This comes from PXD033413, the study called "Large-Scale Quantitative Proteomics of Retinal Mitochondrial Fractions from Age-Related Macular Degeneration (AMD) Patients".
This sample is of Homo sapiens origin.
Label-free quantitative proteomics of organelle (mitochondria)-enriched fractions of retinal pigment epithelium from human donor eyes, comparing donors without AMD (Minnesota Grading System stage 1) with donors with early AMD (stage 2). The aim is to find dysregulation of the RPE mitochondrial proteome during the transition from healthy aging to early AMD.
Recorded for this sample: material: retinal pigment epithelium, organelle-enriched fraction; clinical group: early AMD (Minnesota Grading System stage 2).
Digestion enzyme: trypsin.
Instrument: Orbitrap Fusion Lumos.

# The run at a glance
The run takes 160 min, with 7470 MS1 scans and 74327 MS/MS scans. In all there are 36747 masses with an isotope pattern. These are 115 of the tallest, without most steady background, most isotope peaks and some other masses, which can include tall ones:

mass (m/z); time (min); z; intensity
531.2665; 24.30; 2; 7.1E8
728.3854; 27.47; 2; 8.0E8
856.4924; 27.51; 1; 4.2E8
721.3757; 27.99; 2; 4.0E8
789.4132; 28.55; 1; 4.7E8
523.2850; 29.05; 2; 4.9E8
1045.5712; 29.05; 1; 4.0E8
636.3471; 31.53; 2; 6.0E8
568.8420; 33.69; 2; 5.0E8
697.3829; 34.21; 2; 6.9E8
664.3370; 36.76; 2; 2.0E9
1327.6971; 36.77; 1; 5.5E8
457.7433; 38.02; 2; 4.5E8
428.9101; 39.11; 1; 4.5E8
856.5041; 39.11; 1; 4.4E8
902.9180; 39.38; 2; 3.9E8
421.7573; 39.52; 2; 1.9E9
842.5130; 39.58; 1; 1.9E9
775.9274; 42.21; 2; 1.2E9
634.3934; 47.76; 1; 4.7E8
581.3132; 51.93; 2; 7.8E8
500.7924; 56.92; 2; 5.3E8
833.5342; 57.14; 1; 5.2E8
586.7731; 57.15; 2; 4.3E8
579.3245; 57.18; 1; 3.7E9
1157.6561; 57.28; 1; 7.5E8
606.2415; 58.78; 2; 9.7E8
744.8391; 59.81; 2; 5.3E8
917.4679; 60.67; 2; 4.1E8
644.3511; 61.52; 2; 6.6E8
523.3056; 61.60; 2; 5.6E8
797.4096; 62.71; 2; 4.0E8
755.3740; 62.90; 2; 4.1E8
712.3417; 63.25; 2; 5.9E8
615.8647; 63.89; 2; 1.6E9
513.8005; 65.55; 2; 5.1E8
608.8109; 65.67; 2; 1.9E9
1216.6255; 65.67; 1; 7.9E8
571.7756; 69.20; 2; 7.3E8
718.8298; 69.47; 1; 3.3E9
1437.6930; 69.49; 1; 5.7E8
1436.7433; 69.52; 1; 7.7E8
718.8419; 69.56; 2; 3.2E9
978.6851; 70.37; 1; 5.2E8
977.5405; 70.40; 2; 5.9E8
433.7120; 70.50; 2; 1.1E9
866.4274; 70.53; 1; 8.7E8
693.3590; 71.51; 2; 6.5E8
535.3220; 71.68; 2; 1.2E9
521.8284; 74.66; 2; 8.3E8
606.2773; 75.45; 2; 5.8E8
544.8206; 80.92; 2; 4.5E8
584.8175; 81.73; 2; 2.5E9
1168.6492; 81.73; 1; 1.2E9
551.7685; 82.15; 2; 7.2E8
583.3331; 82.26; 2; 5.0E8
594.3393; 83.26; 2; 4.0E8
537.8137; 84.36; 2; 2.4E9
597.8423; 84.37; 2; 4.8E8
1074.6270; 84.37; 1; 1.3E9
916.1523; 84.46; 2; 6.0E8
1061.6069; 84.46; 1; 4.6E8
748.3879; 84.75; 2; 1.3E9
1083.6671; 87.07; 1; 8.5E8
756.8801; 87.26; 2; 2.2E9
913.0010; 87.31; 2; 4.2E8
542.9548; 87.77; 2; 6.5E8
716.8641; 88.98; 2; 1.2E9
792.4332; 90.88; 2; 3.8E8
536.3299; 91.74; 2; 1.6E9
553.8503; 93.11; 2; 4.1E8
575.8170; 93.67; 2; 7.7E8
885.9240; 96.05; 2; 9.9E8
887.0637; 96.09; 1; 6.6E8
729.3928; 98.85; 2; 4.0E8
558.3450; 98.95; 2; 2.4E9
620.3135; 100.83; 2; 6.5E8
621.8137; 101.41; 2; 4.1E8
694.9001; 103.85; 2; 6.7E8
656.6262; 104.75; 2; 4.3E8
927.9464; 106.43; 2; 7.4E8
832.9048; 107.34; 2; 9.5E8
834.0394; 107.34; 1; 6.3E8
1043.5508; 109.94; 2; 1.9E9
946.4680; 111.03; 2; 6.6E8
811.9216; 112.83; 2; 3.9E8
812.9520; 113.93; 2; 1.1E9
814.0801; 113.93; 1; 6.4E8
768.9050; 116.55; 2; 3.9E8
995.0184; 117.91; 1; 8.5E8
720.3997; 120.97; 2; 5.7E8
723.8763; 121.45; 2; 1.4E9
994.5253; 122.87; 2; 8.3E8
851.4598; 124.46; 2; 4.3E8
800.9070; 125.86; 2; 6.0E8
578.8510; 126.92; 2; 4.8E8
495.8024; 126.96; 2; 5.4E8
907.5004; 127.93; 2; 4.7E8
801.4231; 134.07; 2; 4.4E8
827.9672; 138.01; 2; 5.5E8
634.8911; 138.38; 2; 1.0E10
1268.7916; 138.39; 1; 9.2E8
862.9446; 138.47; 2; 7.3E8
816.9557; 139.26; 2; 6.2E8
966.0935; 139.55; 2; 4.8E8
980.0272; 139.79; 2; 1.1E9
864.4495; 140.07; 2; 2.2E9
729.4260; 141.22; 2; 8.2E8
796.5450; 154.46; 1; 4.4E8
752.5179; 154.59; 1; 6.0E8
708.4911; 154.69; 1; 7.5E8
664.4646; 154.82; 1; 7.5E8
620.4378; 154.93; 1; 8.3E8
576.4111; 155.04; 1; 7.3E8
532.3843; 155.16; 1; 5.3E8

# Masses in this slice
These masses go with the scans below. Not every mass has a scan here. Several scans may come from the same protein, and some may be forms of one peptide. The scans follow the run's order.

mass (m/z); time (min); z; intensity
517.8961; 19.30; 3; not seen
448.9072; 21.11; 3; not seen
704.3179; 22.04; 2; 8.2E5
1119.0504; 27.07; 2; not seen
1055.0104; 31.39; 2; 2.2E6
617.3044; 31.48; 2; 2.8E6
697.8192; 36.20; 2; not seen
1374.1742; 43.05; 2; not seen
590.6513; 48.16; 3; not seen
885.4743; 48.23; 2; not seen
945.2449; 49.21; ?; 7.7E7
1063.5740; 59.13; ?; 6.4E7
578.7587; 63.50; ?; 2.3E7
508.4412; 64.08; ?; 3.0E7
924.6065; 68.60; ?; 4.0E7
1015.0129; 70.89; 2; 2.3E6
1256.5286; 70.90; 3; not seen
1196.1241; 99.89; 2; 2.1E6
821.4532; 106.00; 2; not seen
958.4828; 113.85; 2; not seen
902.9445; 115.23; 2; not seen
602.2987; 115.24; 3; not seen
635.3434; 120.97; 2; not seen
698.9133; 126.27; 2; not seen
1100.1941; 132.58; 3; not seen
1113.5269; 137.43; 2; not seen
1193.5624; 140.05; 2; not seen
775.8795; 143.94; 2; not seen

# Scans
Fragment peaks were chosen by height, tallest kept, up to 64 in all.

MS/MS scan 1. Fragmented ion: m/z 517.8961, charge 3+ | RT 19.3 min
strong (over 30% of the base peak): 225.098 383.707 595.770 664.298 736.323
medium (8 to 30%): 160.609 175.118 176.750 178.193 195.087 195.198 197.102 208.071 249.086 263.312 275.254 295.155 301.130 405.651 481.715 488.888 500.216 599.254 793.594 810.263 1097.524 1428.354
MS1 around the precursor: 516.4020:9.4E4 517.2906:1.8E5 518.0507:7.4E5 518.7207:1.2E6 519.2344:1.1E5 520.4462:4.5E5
Assignments: y1 at 175.118, y4 2+ at 295.155, y7 2+ at 481.715, y9 2+ at 595.770, y10 2+ at 664.298, y11 3+ at 488.888, b2 at 225.098, a2 at 197.102
Proposed sequence: SHHLDEDEERER (0.90)
From: BTB/POZ domain-containing adapter for CUL3-mediated RhoA degradation protein 3 (KCTD10, Q9H3F6)

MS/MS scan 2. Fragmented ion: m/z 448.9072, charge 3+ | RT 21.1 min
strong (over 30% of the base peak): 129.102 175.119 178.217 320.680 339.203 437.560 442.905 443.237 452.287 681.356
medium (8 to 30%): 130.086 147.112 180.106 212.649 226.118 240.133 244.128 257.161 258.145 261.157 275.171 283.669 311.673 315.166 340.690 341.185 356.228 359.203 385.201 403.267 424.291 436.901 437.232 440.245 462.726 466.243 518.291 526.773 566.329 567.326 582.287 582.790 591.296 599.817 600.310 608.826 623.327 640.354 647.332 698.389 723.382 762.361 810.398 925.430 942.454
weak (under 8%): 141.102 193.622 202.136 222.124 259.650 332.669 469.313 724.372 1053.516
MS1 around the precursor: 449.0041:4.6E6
Assignments: y1 at 147.112, y3 at 275.171, y4 at 403.267, y4 2+ at 202.136, y5 at 518.291, y5 2+ at 259.650, b5 at 600.310, b8 at 942.454, b11 2+ at 599.817, y1-H2O at 129.102, y1-NH3 at 130.086, y3-H2O at 257.161, y3-NH3 at 258.145, y4-NH3 2+ at 193.622, y6-NH3 2+ at 315.166, b5-H2O at 582.287, b6-H2O at 681.356, b7-NH3 at 810.398, b8-NH3 at 925.430, b9-NH3 at 1053.516, b9-H2O 2+ at 526.773, b11-NH3 2+ at 591.296, p-H2O 3+ at 442.905, p-NH3 3+ at 443.237
Proposed sequence: EQLQTVQDKAGK (0.90)
From: Ankyrin-2 (ANK2, Q01484)

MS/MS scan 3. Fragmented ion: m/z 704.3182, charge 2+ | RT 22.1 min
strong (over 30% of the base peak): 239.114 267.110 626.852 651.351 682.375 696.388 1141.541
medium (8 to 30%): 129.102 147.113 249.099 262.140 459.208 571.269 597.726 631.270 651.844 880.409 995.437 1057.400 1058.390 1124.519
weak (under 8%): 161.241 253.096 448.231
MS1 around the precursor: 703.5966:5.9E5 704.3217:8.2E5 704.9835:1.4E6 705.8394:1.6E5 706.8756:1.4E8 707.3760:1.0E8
Assignments: y1 at 147.113, y2 at 262.140, y10 at 1141.541, y10 2+ at 571.269, b2 at 267.110, b11 2+ at 631.270, y1-H2O at 129.102, y10-NH3 at 1124.519, b2-H2O at 249.099, a2 at 239.114, internal PVNH at 448.231
Proposed sequence: HEPVNHSDMVDK (0.90)
From: Unconventional myosin-VIIa (MYO7A, Q13402)

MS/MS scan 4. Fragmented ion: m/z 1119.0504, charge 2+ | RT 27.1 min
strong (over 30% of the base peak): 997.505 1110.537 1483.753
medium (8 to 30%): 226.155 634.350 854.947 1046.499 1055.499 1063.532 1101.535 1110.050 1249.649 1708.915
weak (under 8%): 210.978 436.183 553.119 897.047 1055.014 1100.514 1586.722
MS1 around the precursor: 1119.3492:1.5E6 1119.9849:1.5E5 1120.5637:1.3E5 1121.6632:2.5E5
Assignments: y5 at 634.350, y9 at 1063.532, y11 at 1249.649, y13 at 1483.753, y15 at 1708.915, y15 2+ at 854.947, y18 2+ at 997.505, y19 2+ at 1055.014, y9-NH3 at 1046.499, b15-NH3 at 1586.722, p-H2O 2+ at 1110.050, p-NH3 2+ at 1110.537, internal PK at 226.155
Proposed sequence: QDGPMPKPHSVSLNDTETRK (0.90)
From: Vesicle-associated membrane protein-associated protein A (VAPA, Q9P0L0)

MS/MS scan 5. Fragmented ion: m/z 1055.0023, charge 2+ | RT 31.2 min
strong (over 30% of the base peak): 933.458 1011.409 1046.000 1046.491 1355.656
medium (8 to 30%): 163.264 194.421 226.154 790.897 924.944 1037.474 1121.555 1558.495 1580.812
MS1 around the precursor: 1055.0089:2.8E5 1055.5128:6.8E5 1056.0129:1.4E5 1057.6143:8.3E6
Relative to scan 4, the neutral mass is about 128.10 Da lighter. Shifted by that mass, divided by the ion's charge: scan 4's y11 to 1121.555 (y10 here), y13 to 1355.656 (y12 here), y15 to 1580.812 (y14 here), y15 2+ to 790.897 (y14 2+ here), y18 2+ to 933.458 (y17 2+ here).
Assignments: y10 at 1121.555, y12 at 1355.656, y14 at 1580.812, y14 2+ at 790.897, y17 2+ at 933.458, y17-NH3 2+ at 924.944, p-H2O 2+ at 1046.000, p-NH3 2+ at 1046.491, internal PK at 226.154
Proposed sequence: QDGPMPKPHSVSLNDTETR (0.60)
From: Vesicle-associated membrane protein-associated protein A (VAPA, Q9P0L0), if the peptide is right

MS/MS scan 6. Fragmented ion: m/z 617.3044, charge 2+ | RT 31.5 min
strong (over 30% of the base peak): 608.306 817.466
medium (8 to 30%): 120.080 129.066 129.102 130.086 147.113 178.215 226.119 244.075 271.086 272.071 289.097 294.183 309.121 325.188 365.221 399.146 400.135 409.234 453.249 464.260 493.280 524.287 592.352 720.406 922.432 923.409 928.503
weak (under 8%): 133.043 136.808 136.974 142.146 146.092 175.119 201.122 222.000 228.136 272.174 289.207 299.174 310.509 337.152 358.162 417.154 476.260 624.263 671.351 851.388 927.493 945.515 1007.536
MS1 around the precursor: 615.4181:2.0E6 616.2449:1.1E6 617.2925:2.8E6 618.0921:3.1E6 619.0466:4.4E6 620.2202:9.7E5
Assignments: y1 at 147.113, y2 at 294.183, y3 at 365.221, y4 at 493.280, y5 at 592.352, y6 at 720.406, y7 at 817.466, y7 2+ at 409.234, y8 at 945.515, b2 at 289.097, b3 at 417.154, y1-H2O at 129.102, y1-NH3 at 130.086, y4-NH3 at 476.260, y8-NH3 at 928.503, b2-H2O at 271.086, b2-NH3 at 272.071, b3-H2O at 399.146, b3-NH3 at 400.135, b5-H2O at 624.263, b7-H2O at 851.388, b8-H2O at 922.432, b8-NH3 at 923.409, p-H2O 2+ at 608.306, internal QP at 226.119, internal QV at 228.136, internal VQA at 299.174, internal PQV at 325.188, internal QPQV at 453.249, internal PQVQA at 524.287, internal PQVQAF at 671.351, imm F at 120.080, imm C(cam) at 133.043
Proposed sequence: QC(cam)QPQVQAFK (0.99)
From: Cytochrome c oxidase assembly factor 4 homolog, mitochondrial (COA4, Q9NYJ1)

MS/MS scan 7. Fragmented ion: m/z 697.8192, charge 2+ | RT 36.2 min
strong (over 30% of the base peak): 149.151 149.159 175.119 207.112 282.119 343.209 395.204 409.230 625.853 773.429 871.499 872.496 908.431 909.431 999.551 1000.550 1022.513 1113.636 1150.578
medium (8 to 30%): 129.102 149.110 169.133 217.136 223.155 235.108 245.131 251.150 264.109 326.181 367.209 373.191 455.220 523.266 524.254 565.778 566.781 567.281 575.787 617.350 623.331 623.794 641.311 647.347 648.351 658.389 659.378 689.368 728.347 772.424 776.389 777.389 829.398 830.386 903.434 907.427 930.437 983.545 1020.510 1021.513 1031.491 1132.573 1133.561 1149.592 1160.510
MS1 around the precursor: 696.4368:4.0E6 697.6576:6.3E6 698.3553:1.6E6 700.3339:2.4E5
Assignments: y1 at 175.119, y3 at 409.230, y4 at 524.254, y6 at 728.347, y7 at 829.398, y8 at 930.437, y9 at 1031.491, b2 at 235.108, a2 at 207.112
Proposed sequence: SFETTTGFDPHR (0.99)
From: Sphingomyelin phosphodiesterase 2 (SMPD2, O60906)
Another precursor seems to contribute: SGHLQVNTTLPAR [z=2] - b3 at 282.119, y3 at 343.209, b4 at 395.204, b5 at 523.266, y6 at 658.389, y8 at 871.499, y9 at 999.551

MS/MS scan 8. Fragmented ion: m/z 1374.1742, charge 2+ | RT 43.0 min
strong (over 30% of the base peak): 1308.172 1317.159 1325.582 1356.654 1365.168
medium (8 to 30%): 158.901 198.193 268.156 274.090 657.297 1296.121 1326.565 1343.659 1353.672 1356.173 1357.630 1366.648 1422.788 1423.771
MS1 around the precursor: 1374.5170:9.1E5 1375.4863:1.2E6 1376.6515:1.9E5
Assignments: y14 at 1422.788, b7 at 657.297, b15 at 1325.582, y28-NH3 2+ at 1308.172, p-H2O 2+ at 1365.168
Proposed sequence: DGGGVRDEGPAAAGDGLGRPLGPTPSQSR (0.60)
From: Solute carrier family 12 member 2 (SLC12A2, P55011), if the peptide is right

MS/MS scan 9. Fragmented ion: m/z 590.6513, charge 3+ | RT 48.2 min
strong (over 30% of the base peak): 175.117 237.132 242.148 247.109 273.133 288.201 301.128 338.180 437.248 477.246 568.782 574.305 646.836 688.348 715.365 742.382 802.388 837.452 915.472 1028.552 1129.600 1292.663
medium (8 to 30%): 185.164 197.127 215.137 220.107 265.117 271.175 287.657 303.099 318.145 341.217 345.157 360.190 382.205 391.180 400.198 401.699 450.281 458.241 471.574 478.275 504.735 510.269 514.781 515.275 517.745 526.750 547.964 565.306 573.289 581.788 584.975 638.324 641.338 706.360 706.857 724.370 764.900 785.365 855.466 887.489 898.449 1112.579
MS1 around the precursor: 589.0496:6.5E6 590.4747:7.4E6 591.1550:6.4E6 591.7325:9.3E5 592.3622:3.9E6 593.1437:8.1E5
Assignments: y1 at 175.117, y2 at 338.180, y3 at 437.248, y4 at 574.305, y4 2+ at 287.657, y5 at 688.348, y6 at 802.388, y6 2+ at 401.699, y7 at 915.472, y7 2+ at 458.241, y8 at 1028.552, y8 2+ at 514.781, y9 at 1129.600, y9 2+ at 565.306, y10 at 1292.663, y10 2+ at 646.836, y11 2+ at 715.365, y12 2+ at 764.900, y12 3+ at 510.269, y13 3+ at 547.964, b3 at 242.148, b4 at 341.217, b5 at 478.275, b6 at 641.338, b7 at 742.382, b8 at 855.466, y6-NH3 at 785.365, y7-NH3 at 898.449, y9-NH3 at 1112.579, y10-NH3 2+ at 638.324, y11-H2O 2+ at 706.360, y11-NH3 2+ at 706.857, b7-H2O at 724.370, b8-H2O at 837.452, a5 at 450.281, p-NH3 3+ at 584.975, internal TI-H2O at 197.127, internal TI at 215.137, internal VH at 237.132, internal YT at 265.117, internal HY-CO at 273.133, internal HY at 301.128, internal VHY at 400.198
Proposed sequence: GAIVHYTILNNHVYR (0.99)
From: Protein O-glucosyltransferase 3 (POGLUT3, Q7Z4H8)

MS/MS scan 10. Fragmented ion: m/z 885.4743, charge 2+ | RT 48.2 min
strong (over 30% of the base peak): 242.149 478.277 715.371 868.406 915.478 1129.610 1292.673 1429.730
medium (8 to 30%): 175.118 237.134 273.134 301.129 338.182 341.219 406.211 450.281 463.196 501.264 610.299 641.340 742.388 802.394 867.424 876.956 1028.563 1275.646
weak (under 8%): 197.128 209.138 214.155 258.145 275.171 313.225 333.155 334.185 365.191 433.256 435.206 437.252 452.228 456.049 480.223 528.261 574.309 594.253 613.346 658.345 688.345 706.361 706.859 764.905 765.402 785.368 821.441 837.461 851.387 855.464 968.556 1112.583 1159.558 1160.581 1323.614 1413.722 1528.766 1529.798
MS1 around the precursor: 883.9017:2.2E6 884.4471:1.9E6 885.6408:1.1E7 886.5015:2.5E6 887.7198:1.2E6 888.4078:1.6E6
Same neutral mass as scan 9, in a different charge state and at about the same time. Shared peaks include that scan's y5, y6, y7, y8, y9, y10, y11 2+ and y12 2+.
Assignments: y1 at 175.118, y2 at 338.182, y3 at 437.252, y4 at 574.309, y5 at 688.345, y6 at 802.394, y7 at 915.478, y8 at 1028.563, y9 at 1129.610, y10 at 1292.673, y11 at 1429.730, y11 2+ at 715.371, y12 2+ at 764.905, y13 2+ at 821.441, b3 at 242.149, b4 at 341.219, b5 at 478.277, b6 at 641.340, b7 at 742.388, b8 at 855.464, b9 at 968.556, y6-NH3 at 785.368, y9-NH3 at 1112.583, y10-NH3 at 1275.646, y11-H2O 2+ at 706.361, y11-NH3 2+ at 706.859, b8-H2O at 837.461, b12-H2O 2+ at 658.345, a3 at 214.155, a4 at 313.225, a5 at 450.281, a6 at 613.346, p-NH3 2+ at 876.956, internal VH-CO at 209.138, internal VH at 237.134, internal HY-CO at 273.134, internal HY at 301.129, y12 2+ M+1 at 765.402
Proposed sequence: GAIVHYTILNNHVYR (0.99)
From: Protein O-glucosyltransferase 3 (POGLUT3, Q7Z4H8)

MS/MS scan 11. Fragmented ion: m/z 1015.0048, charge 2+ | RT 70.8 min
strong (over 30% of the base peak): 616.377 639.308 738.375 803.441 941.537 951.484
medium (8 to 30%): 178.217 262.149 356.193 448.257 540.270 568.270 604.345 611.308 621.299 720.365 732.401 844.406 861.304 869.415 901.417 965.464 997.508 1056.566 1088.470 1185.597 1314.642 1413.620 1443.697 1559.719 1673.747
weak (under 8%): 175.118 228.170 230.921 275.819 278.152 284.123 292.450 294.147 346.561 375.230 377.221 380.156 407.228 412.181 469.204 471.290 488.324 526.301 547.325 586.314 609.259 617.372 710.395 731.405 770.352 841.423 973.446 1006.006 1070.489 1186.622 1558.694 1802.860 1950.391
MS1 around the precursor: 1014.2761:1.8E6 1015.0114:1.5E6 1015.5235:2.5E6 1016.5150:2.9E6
Assignments: y1 at 175.118, y2 at 262.149, y3 at 375.230, y4 at 488.324, y5 at 616.377, y6 at 731.405, y8 at 941.537, y9 at 1056.566, y10 at 1185.597, y11 at 1314.642, y12 at 1443.697, y13 at 1558.694, y14 at 1673.747, y15 2+ at 901.417, y16 2+ at 965.464, b2 at 228.170, b4 at 471.290, b5 at 586.314, b7 at 844.406, b8 at 973.446, b9 at 1088.470, b12 at 1413.620, p-H2O 2+ at 1006.006
Proposed sequence: VKKDDEEEDPLDQLISR (0.99)
From: Cytochrome c oxidase assembly factor 4 homolog, mitochondrial (COA4, Q9NYJ1)

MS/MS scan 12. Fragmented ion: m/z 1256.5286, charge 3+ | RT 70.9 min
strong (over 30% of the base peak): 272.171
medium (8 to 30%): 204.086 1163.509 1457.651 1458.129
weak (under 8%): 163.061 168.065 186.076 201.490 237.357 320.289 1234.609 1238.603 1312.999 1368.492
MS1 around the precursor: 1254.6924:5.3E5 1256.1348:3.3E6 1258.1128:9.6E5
Assignments: y2 at 272.171
Proposed sequence: TVSDSQPC(cam)SDEEAC(cam)SEVFLPTNSDYDSSDALSPR with an M+2 precursor (0.60)
From: Ankyrin repeat and fibronectin type-III domain-containing protein 1 (ANKFN1, Q8N957), if the peptide is right

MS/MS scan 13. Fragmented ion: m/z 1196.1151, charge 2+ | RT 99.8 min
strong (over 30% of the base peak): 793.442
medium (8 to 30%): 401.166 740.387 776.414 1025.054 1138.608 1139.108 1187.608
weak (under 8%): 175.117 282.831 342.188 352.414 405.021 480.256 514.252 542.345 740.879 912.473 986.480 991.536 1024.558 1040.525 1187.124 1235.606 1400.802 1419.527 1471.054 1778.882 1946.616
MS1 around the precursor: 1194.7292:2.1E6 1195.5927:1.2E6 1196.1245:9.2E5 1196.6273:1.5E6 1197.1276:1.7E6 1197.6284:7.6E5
Assignments: y1 at 175.117, y8 at 793.442, y15 2+ at 740.387, y18 at 1778.882, y21 2+ at 1024.558, y23 2+ at 1138.608, b4 at 401.166, b5 at 514.252, b9 at 912.473, b10 at 1040.525, y8-NH3 at 776.414, y13-NH3 at 1235.606, p-H2O 2+ at 1187.124, p-NH3 2+ at 1187.608, y21 2+ M+1 at 1025.054, y23 2+ M+1 at 1139.108
Proposed sequence: DVEGIVGLEQVSSLGDGPPGGRPR (0.90)
From: Myosin-14 (MYH14, Q7Z406)

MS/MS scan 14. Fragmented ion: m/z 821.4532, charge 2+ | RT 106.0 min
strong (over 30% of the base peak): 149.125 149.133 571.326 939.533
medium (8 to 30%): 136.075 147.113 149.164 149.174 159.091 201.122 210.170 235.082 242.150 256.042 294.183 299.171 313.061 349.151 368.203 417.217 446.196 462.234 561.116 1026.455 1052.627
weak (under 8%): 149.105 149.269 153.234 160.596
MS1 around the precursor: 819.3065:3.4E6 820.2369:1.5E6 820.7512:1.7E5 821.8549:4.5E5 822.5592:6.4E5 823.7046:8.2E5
Assignments: y1 at 147.113, y5 at 571.326, y9 at 939.533, b2 at 242.150, b3 at 299.171, b4 at 462.234, internal PPV at 294.183, internal QGY at 349.151, imm Y at 136.075
Proposed sequence: LQGYQLPSALPPVMK (0.99)
From: Intersectin-1 (ITSN1, Q15811)

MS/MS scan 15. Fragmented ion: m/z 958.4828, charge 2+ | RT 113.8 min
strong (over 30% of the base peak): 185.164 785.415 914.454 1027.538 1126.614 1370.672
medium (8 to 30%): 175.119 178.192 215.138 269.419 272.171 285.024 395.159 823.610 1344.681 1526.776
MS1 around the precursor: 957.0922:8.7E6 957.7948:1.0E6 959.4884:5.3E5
Assignments: y1 at 175.119, y2 at 272.171, y7 at 785.415, y8 at 914.454, y9 at 1027.538, y10 at 1126.614, y12 at 1370.672, y14 at 1526.776, a2 at 215.138
Proposed sequence: IEFGVDEVIEPSDTLPR (0.99)
From: Ubiquitin carboxyl-terminal hydrolase 10 (USP10, Q14694)

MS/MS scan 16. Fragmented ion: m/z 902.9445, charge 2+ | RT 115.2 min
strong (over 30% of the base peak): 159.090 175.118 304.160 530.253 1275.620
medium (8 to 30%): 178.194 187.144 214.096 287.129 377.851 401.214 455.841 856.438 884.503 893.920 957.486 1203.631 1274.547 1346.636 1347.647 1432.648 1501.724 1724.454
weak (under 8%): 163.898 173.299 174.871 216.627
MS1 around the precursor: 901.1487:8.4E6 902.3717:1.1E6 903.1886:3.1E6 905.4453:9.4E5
Assignments: y1 at 175.118, y2 at 304.160, y4 at 530.253, b3 at 401.214, b10 at 1275.620, b12 at 1501.724, y2-NH3 at 287.129, y10-NH3 at 1274.547, a2 at 187.144, imm W at 159.090
Proposed sequence: TLWLFDIDRDPEER (0.90)
From: Arylsulfatase B (ARSB, P15848)

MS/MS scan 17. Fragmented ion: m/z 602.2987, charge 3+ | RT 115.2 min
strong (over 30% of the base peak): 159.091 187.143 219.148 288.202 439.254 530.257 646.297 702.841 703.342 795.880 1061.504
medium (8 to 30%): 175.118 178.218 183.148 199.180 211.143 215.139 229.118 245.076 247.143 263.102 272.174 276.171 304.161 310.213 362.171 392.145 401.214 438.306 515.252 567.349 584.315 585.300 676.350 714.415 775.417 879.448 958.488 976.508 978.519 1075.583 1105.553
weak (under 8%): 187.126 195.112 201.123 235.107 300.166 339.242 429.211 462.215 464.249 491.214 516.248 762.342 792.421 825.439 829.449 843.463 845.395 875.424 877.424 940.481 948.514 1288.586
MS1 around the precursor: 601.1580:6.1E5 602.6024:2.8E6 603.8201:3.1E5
The same neutral mass as scan 16, at another charge and at about the same time. Recurring here: that scan's b3, y1, y2 and y4.
Assignments: y1 at 175.118, y2 at 304.161, y4 at 530.257, y8 2+ at 515.252, y10 2+ at 646.297, y11 2+ at 702.841, y12 2+ at 795.880, b2 at 215.139, b3 at 401.214, a2 at 187.143, internal FDID at 491.214, imm W at 159.091, y11 2+ M+1 at 703.342
Proposed sequence: TLWLFDIDRDPEER (0.99)
From: Arylsulfatase B (ARSB, P15848)

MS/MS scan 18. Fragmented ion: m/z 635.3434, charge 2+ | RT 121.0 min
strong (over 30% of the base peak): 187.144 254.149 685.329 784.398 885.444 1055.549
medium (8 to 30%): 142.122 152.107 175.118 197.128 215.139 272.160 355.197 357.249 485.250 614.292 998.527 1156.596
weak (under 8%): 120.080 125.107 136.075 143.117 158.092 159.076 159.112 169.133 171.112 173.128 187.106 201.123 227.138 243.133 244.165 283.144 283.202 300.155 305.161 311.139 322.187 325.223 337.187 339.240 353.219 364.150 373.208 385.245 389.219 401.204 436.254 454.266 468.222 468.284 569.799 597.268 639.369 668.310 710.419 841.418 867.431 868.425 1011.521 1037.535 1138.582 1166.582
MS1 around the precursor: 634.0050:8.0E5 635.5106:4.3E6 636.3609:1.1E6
Assignments: y1 at 175.118, y2 at 322.187, y3 at 485.250, y4 at 614.292, y5 at 685.329, y6 at 784.398, y7 at 885.444, y8 at 998.527, y9 at 1055.549, y10 at 1156.596, b2 at 215.139, b3 at 272.160, b4 at 385.245, y1-NH3 at 158.092, y2-NH3 at 305.161, y3-NH3 at 468.222, y4-NH3 at 597.268, y7-H2O at 867.431, y7-NH3 at 868.425, y9-H2O at 1037.535, y10-H2O at 1138.582, y10-H2O 2+ at 569.799, b2-H2O at 197.128, b3-H2O at 254.149, b5-H2O at 468.284, a2 at 187.144, a3 at 244.165, a4 at 357.249, internal GL-CO at 143.117, internal TG at 159.076, internal GL at 171.112, internal TV-CO at 173.128, internal TV at 201.123, internal YF-CO at 283.144, internal VAE at 300.155, internal YF at 311.139, internal AEY at 364.150, internal TGLT at 373.208, internal TVAE at 401.204, imm F at 120.080, imm Y at 136.075
Proposed sequence: LTGLTVAEYFR (0.99)
From: ATP synthase F(1) complex subunit beta, mitochondrial (ATP5F1B, P06576)

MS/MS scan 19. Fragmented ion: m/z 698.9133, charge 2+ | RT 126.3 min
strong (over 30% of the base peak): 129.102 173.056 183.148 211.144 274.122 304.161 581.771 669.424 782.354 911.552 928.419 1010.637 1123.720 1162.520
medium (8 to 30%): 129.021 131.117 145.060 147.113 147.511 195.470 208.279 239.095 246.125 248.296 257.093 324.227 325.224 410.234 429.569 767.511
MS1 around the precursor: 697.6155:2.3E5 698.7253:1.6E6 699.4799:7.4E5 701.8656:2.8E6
Assignments: y1 at 147.113, y6 at 669.424, y8 at 911.552, y9 at 1010.637, y10 at 1123.720, b2 at 274.122, y1-H2O at 129.102, a2 at 246.125
Proposed sequence: IC(cam)IVIEPAQLLK (0.90)
From: Tensin-3 (TNS3, Q68CZ2)

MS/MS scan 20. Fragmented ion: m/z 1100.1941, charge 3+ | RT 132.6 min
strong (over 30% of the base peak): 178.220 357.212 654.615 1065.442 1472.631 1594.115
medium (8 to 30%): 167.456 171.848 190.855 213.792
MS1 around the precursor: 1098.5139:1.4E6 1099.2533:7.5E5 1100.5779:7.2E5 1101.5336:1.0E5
Assignments: y9 at 1065.442, y12 at 1472.631, b4 at 357.212
Proposed sequence: ASVVIPVTGDSEGATVQLTPYFPTC(cam)GSDC(cam)IR with an M+1 precursor (0.60)
From: Interleukin-17 receptor B (IL17RB, Q9NRM6), if the peptide is right

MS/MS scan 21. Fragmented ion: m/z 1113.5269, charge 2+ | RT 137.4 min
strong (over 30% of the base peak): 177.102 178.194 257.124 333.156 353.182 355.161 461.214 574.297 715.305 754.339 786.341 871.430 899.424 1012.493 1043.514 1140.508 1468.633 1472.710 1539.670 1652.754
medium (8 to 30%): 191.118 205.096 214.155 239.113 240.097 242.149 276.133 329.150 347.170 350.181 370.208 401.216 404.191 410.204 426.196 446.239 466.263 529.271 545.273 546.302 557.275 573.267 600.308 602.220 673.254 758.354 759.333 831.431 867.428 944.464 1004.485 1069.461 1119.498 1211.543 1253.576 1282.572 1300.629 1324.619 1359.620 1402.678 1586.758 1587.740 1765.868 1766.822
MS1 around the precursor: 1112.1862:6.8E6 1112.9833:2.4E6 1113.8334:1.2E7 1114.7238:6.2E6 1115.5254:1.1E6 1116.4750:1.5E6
Assignments: y2 at 329.150, y6 at 754.339, y7 at 867.428, y8 at 1004.485, y9 at 1119.498, y10 at 1282.572, y12 at 1468.633, y13 at 1539.670, y14 at 1652.754, b2 at 205.096, b3 at 333.156, b4 at 461.214, b5 at 574.297, b12 at 1359.620, b13 at 1472.710, b5-NH3 at 557.275, a2 at 177.102, a5 at 546.302, internal LAG at 242.149, internal QAF at 347.170, internal PEQ at 355.161, internal QQI at 370.208, internal FQQ at 404.191, internal PEQA at 426.196, internal PEQAF at 573.267
Proposed sequence: GFQQILAGEYDHLPEQAFY (0.99)
From: ATP synthase F(1) complex subunit beta, mitochondrial (ATP5F1B, P06576)

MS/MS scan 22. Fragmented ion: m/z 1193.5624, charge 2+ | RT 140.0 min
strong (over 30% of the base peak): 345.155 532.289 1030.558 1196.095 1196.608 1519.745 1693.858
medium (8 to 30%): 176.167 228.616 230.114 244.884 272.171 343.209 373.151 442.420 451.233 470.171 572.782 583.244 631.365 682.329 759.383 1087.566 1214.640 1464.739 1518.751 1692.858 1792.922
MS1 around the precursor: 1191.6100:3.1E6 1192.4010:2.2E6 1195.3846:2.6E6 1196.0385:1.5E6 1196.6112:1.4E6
Assignments: -
Proposed sequence: unassigned

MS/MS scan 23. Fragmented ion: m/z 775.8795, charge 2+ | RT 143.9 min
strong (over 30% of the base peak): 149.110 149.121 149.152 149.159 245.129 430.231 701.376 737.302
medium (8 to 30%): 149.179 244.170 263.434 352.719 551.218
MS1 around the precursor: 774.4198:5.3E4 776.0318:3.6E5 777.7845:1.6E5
Assignments: y4 at 430.231, y7 at 701.376, b4 at 551.218, b5 at 737.302
Proposed sequence: (ac)-MTEFWLISAPGEK (0.90)
From: V-type proton ATPase subunit C 1 (ATP6V1C1, P21283)

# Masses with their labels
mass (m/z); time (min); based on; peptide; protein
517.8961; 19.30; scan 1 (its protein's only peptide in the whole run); SHHLDEDEERER; KCTD10 (rests on one peptide)
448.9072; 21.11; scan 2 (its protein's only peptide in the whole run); EQLQTVQDKAGK; ANK2 (rests on one peptide)
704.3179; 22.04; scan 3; HEPVNHSDMVDK; MYO7A
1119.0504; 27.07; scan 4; QDGPMPKPHSVSLNDTETRK; VAPA
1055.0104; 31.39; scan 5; QDGPMPKPHSVSLNDTETR (uncertain); VAPA, if the peptide is right
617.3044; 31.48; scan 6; QC(cam)QPQVQAFK; COA4
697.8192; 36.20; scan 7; SFETTTGFDPHR; SMPD2
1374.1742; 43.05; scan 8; DGGGVRDEGPAAAGDGLGRPLGPTPSQSR (uncertain); SLC12A2, if the peptide is right
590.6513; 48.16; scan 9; GAIVHYTILNNHVYR; POGLUT3
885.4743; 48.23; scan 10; GAIVHYTILNNHVYR; POGLUT3
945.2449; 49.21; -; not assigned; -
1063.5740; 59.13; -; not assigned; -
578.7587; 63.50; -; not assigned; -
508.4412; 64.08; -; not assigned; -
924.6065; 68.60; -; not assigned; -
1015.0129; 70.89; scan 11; VKKDDEEEDPLDQLISR; COA4
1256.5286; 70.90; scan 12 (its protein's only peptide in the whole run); TVSDSQPC(cam)SDEEAC(cam)SEVFLPTNSDYDSSDALSPR with an M+2 precursor (uncertain); ANKFN1, if the peptide is right (rests on one peptide)
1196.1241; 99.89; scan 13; DVEGIVGLEQVSSLGDGPPGGRPR; MYH14
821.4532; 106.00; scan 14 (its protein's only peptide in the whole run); LQGYQLPSALPPVMK; ITSN1 (rests on one peptide)
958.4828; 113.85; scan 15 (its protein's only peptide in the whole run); IEFGVDEVIEPSDTLPR; USP10 (rests on one peptide)
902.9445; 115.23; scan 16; TLWLFDIDRDPEER; ARSB
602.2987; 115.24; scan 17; TLWLFDIDRDPEER; ARSB
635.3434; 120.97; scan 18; LTGLTVAEYFR; ATP5F1B
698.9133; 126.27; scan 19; IC(cam)IVIEPAQLLK; TNS3
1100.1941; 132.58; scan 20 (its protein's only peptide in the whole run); ASVVIPVTGDSEGATVQLTPYFPTC(cam)GSDC(cam)IR with an M+1 precursor (uncertain); IL17RB, if the peptide is right (rests on one peptide)
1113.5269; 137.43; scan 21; GFQQILAGEYDHLPEQAFY; ATP5F1B
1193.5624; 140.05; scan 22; not assigned; -
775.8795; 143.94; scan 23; (ac)-MTEFWLISAPGEK; ATP6V1C1

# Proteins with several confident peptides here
- Scans 6 and 11: 2 peptides of Cytochrome c oxidase assembly factor 4 homolog, mitochondrial (COA4, Q9NYJ1). These scans cover residues 15-31 and 53-62 of its 87 residues.
- Scans 18 and 21: 2 peptides of ATP synthase F(1) complex subunit beta, mitochondrial (ATP5F1B, P06576). These scans cover residues 284-294 and 490-508 of its 529 residues.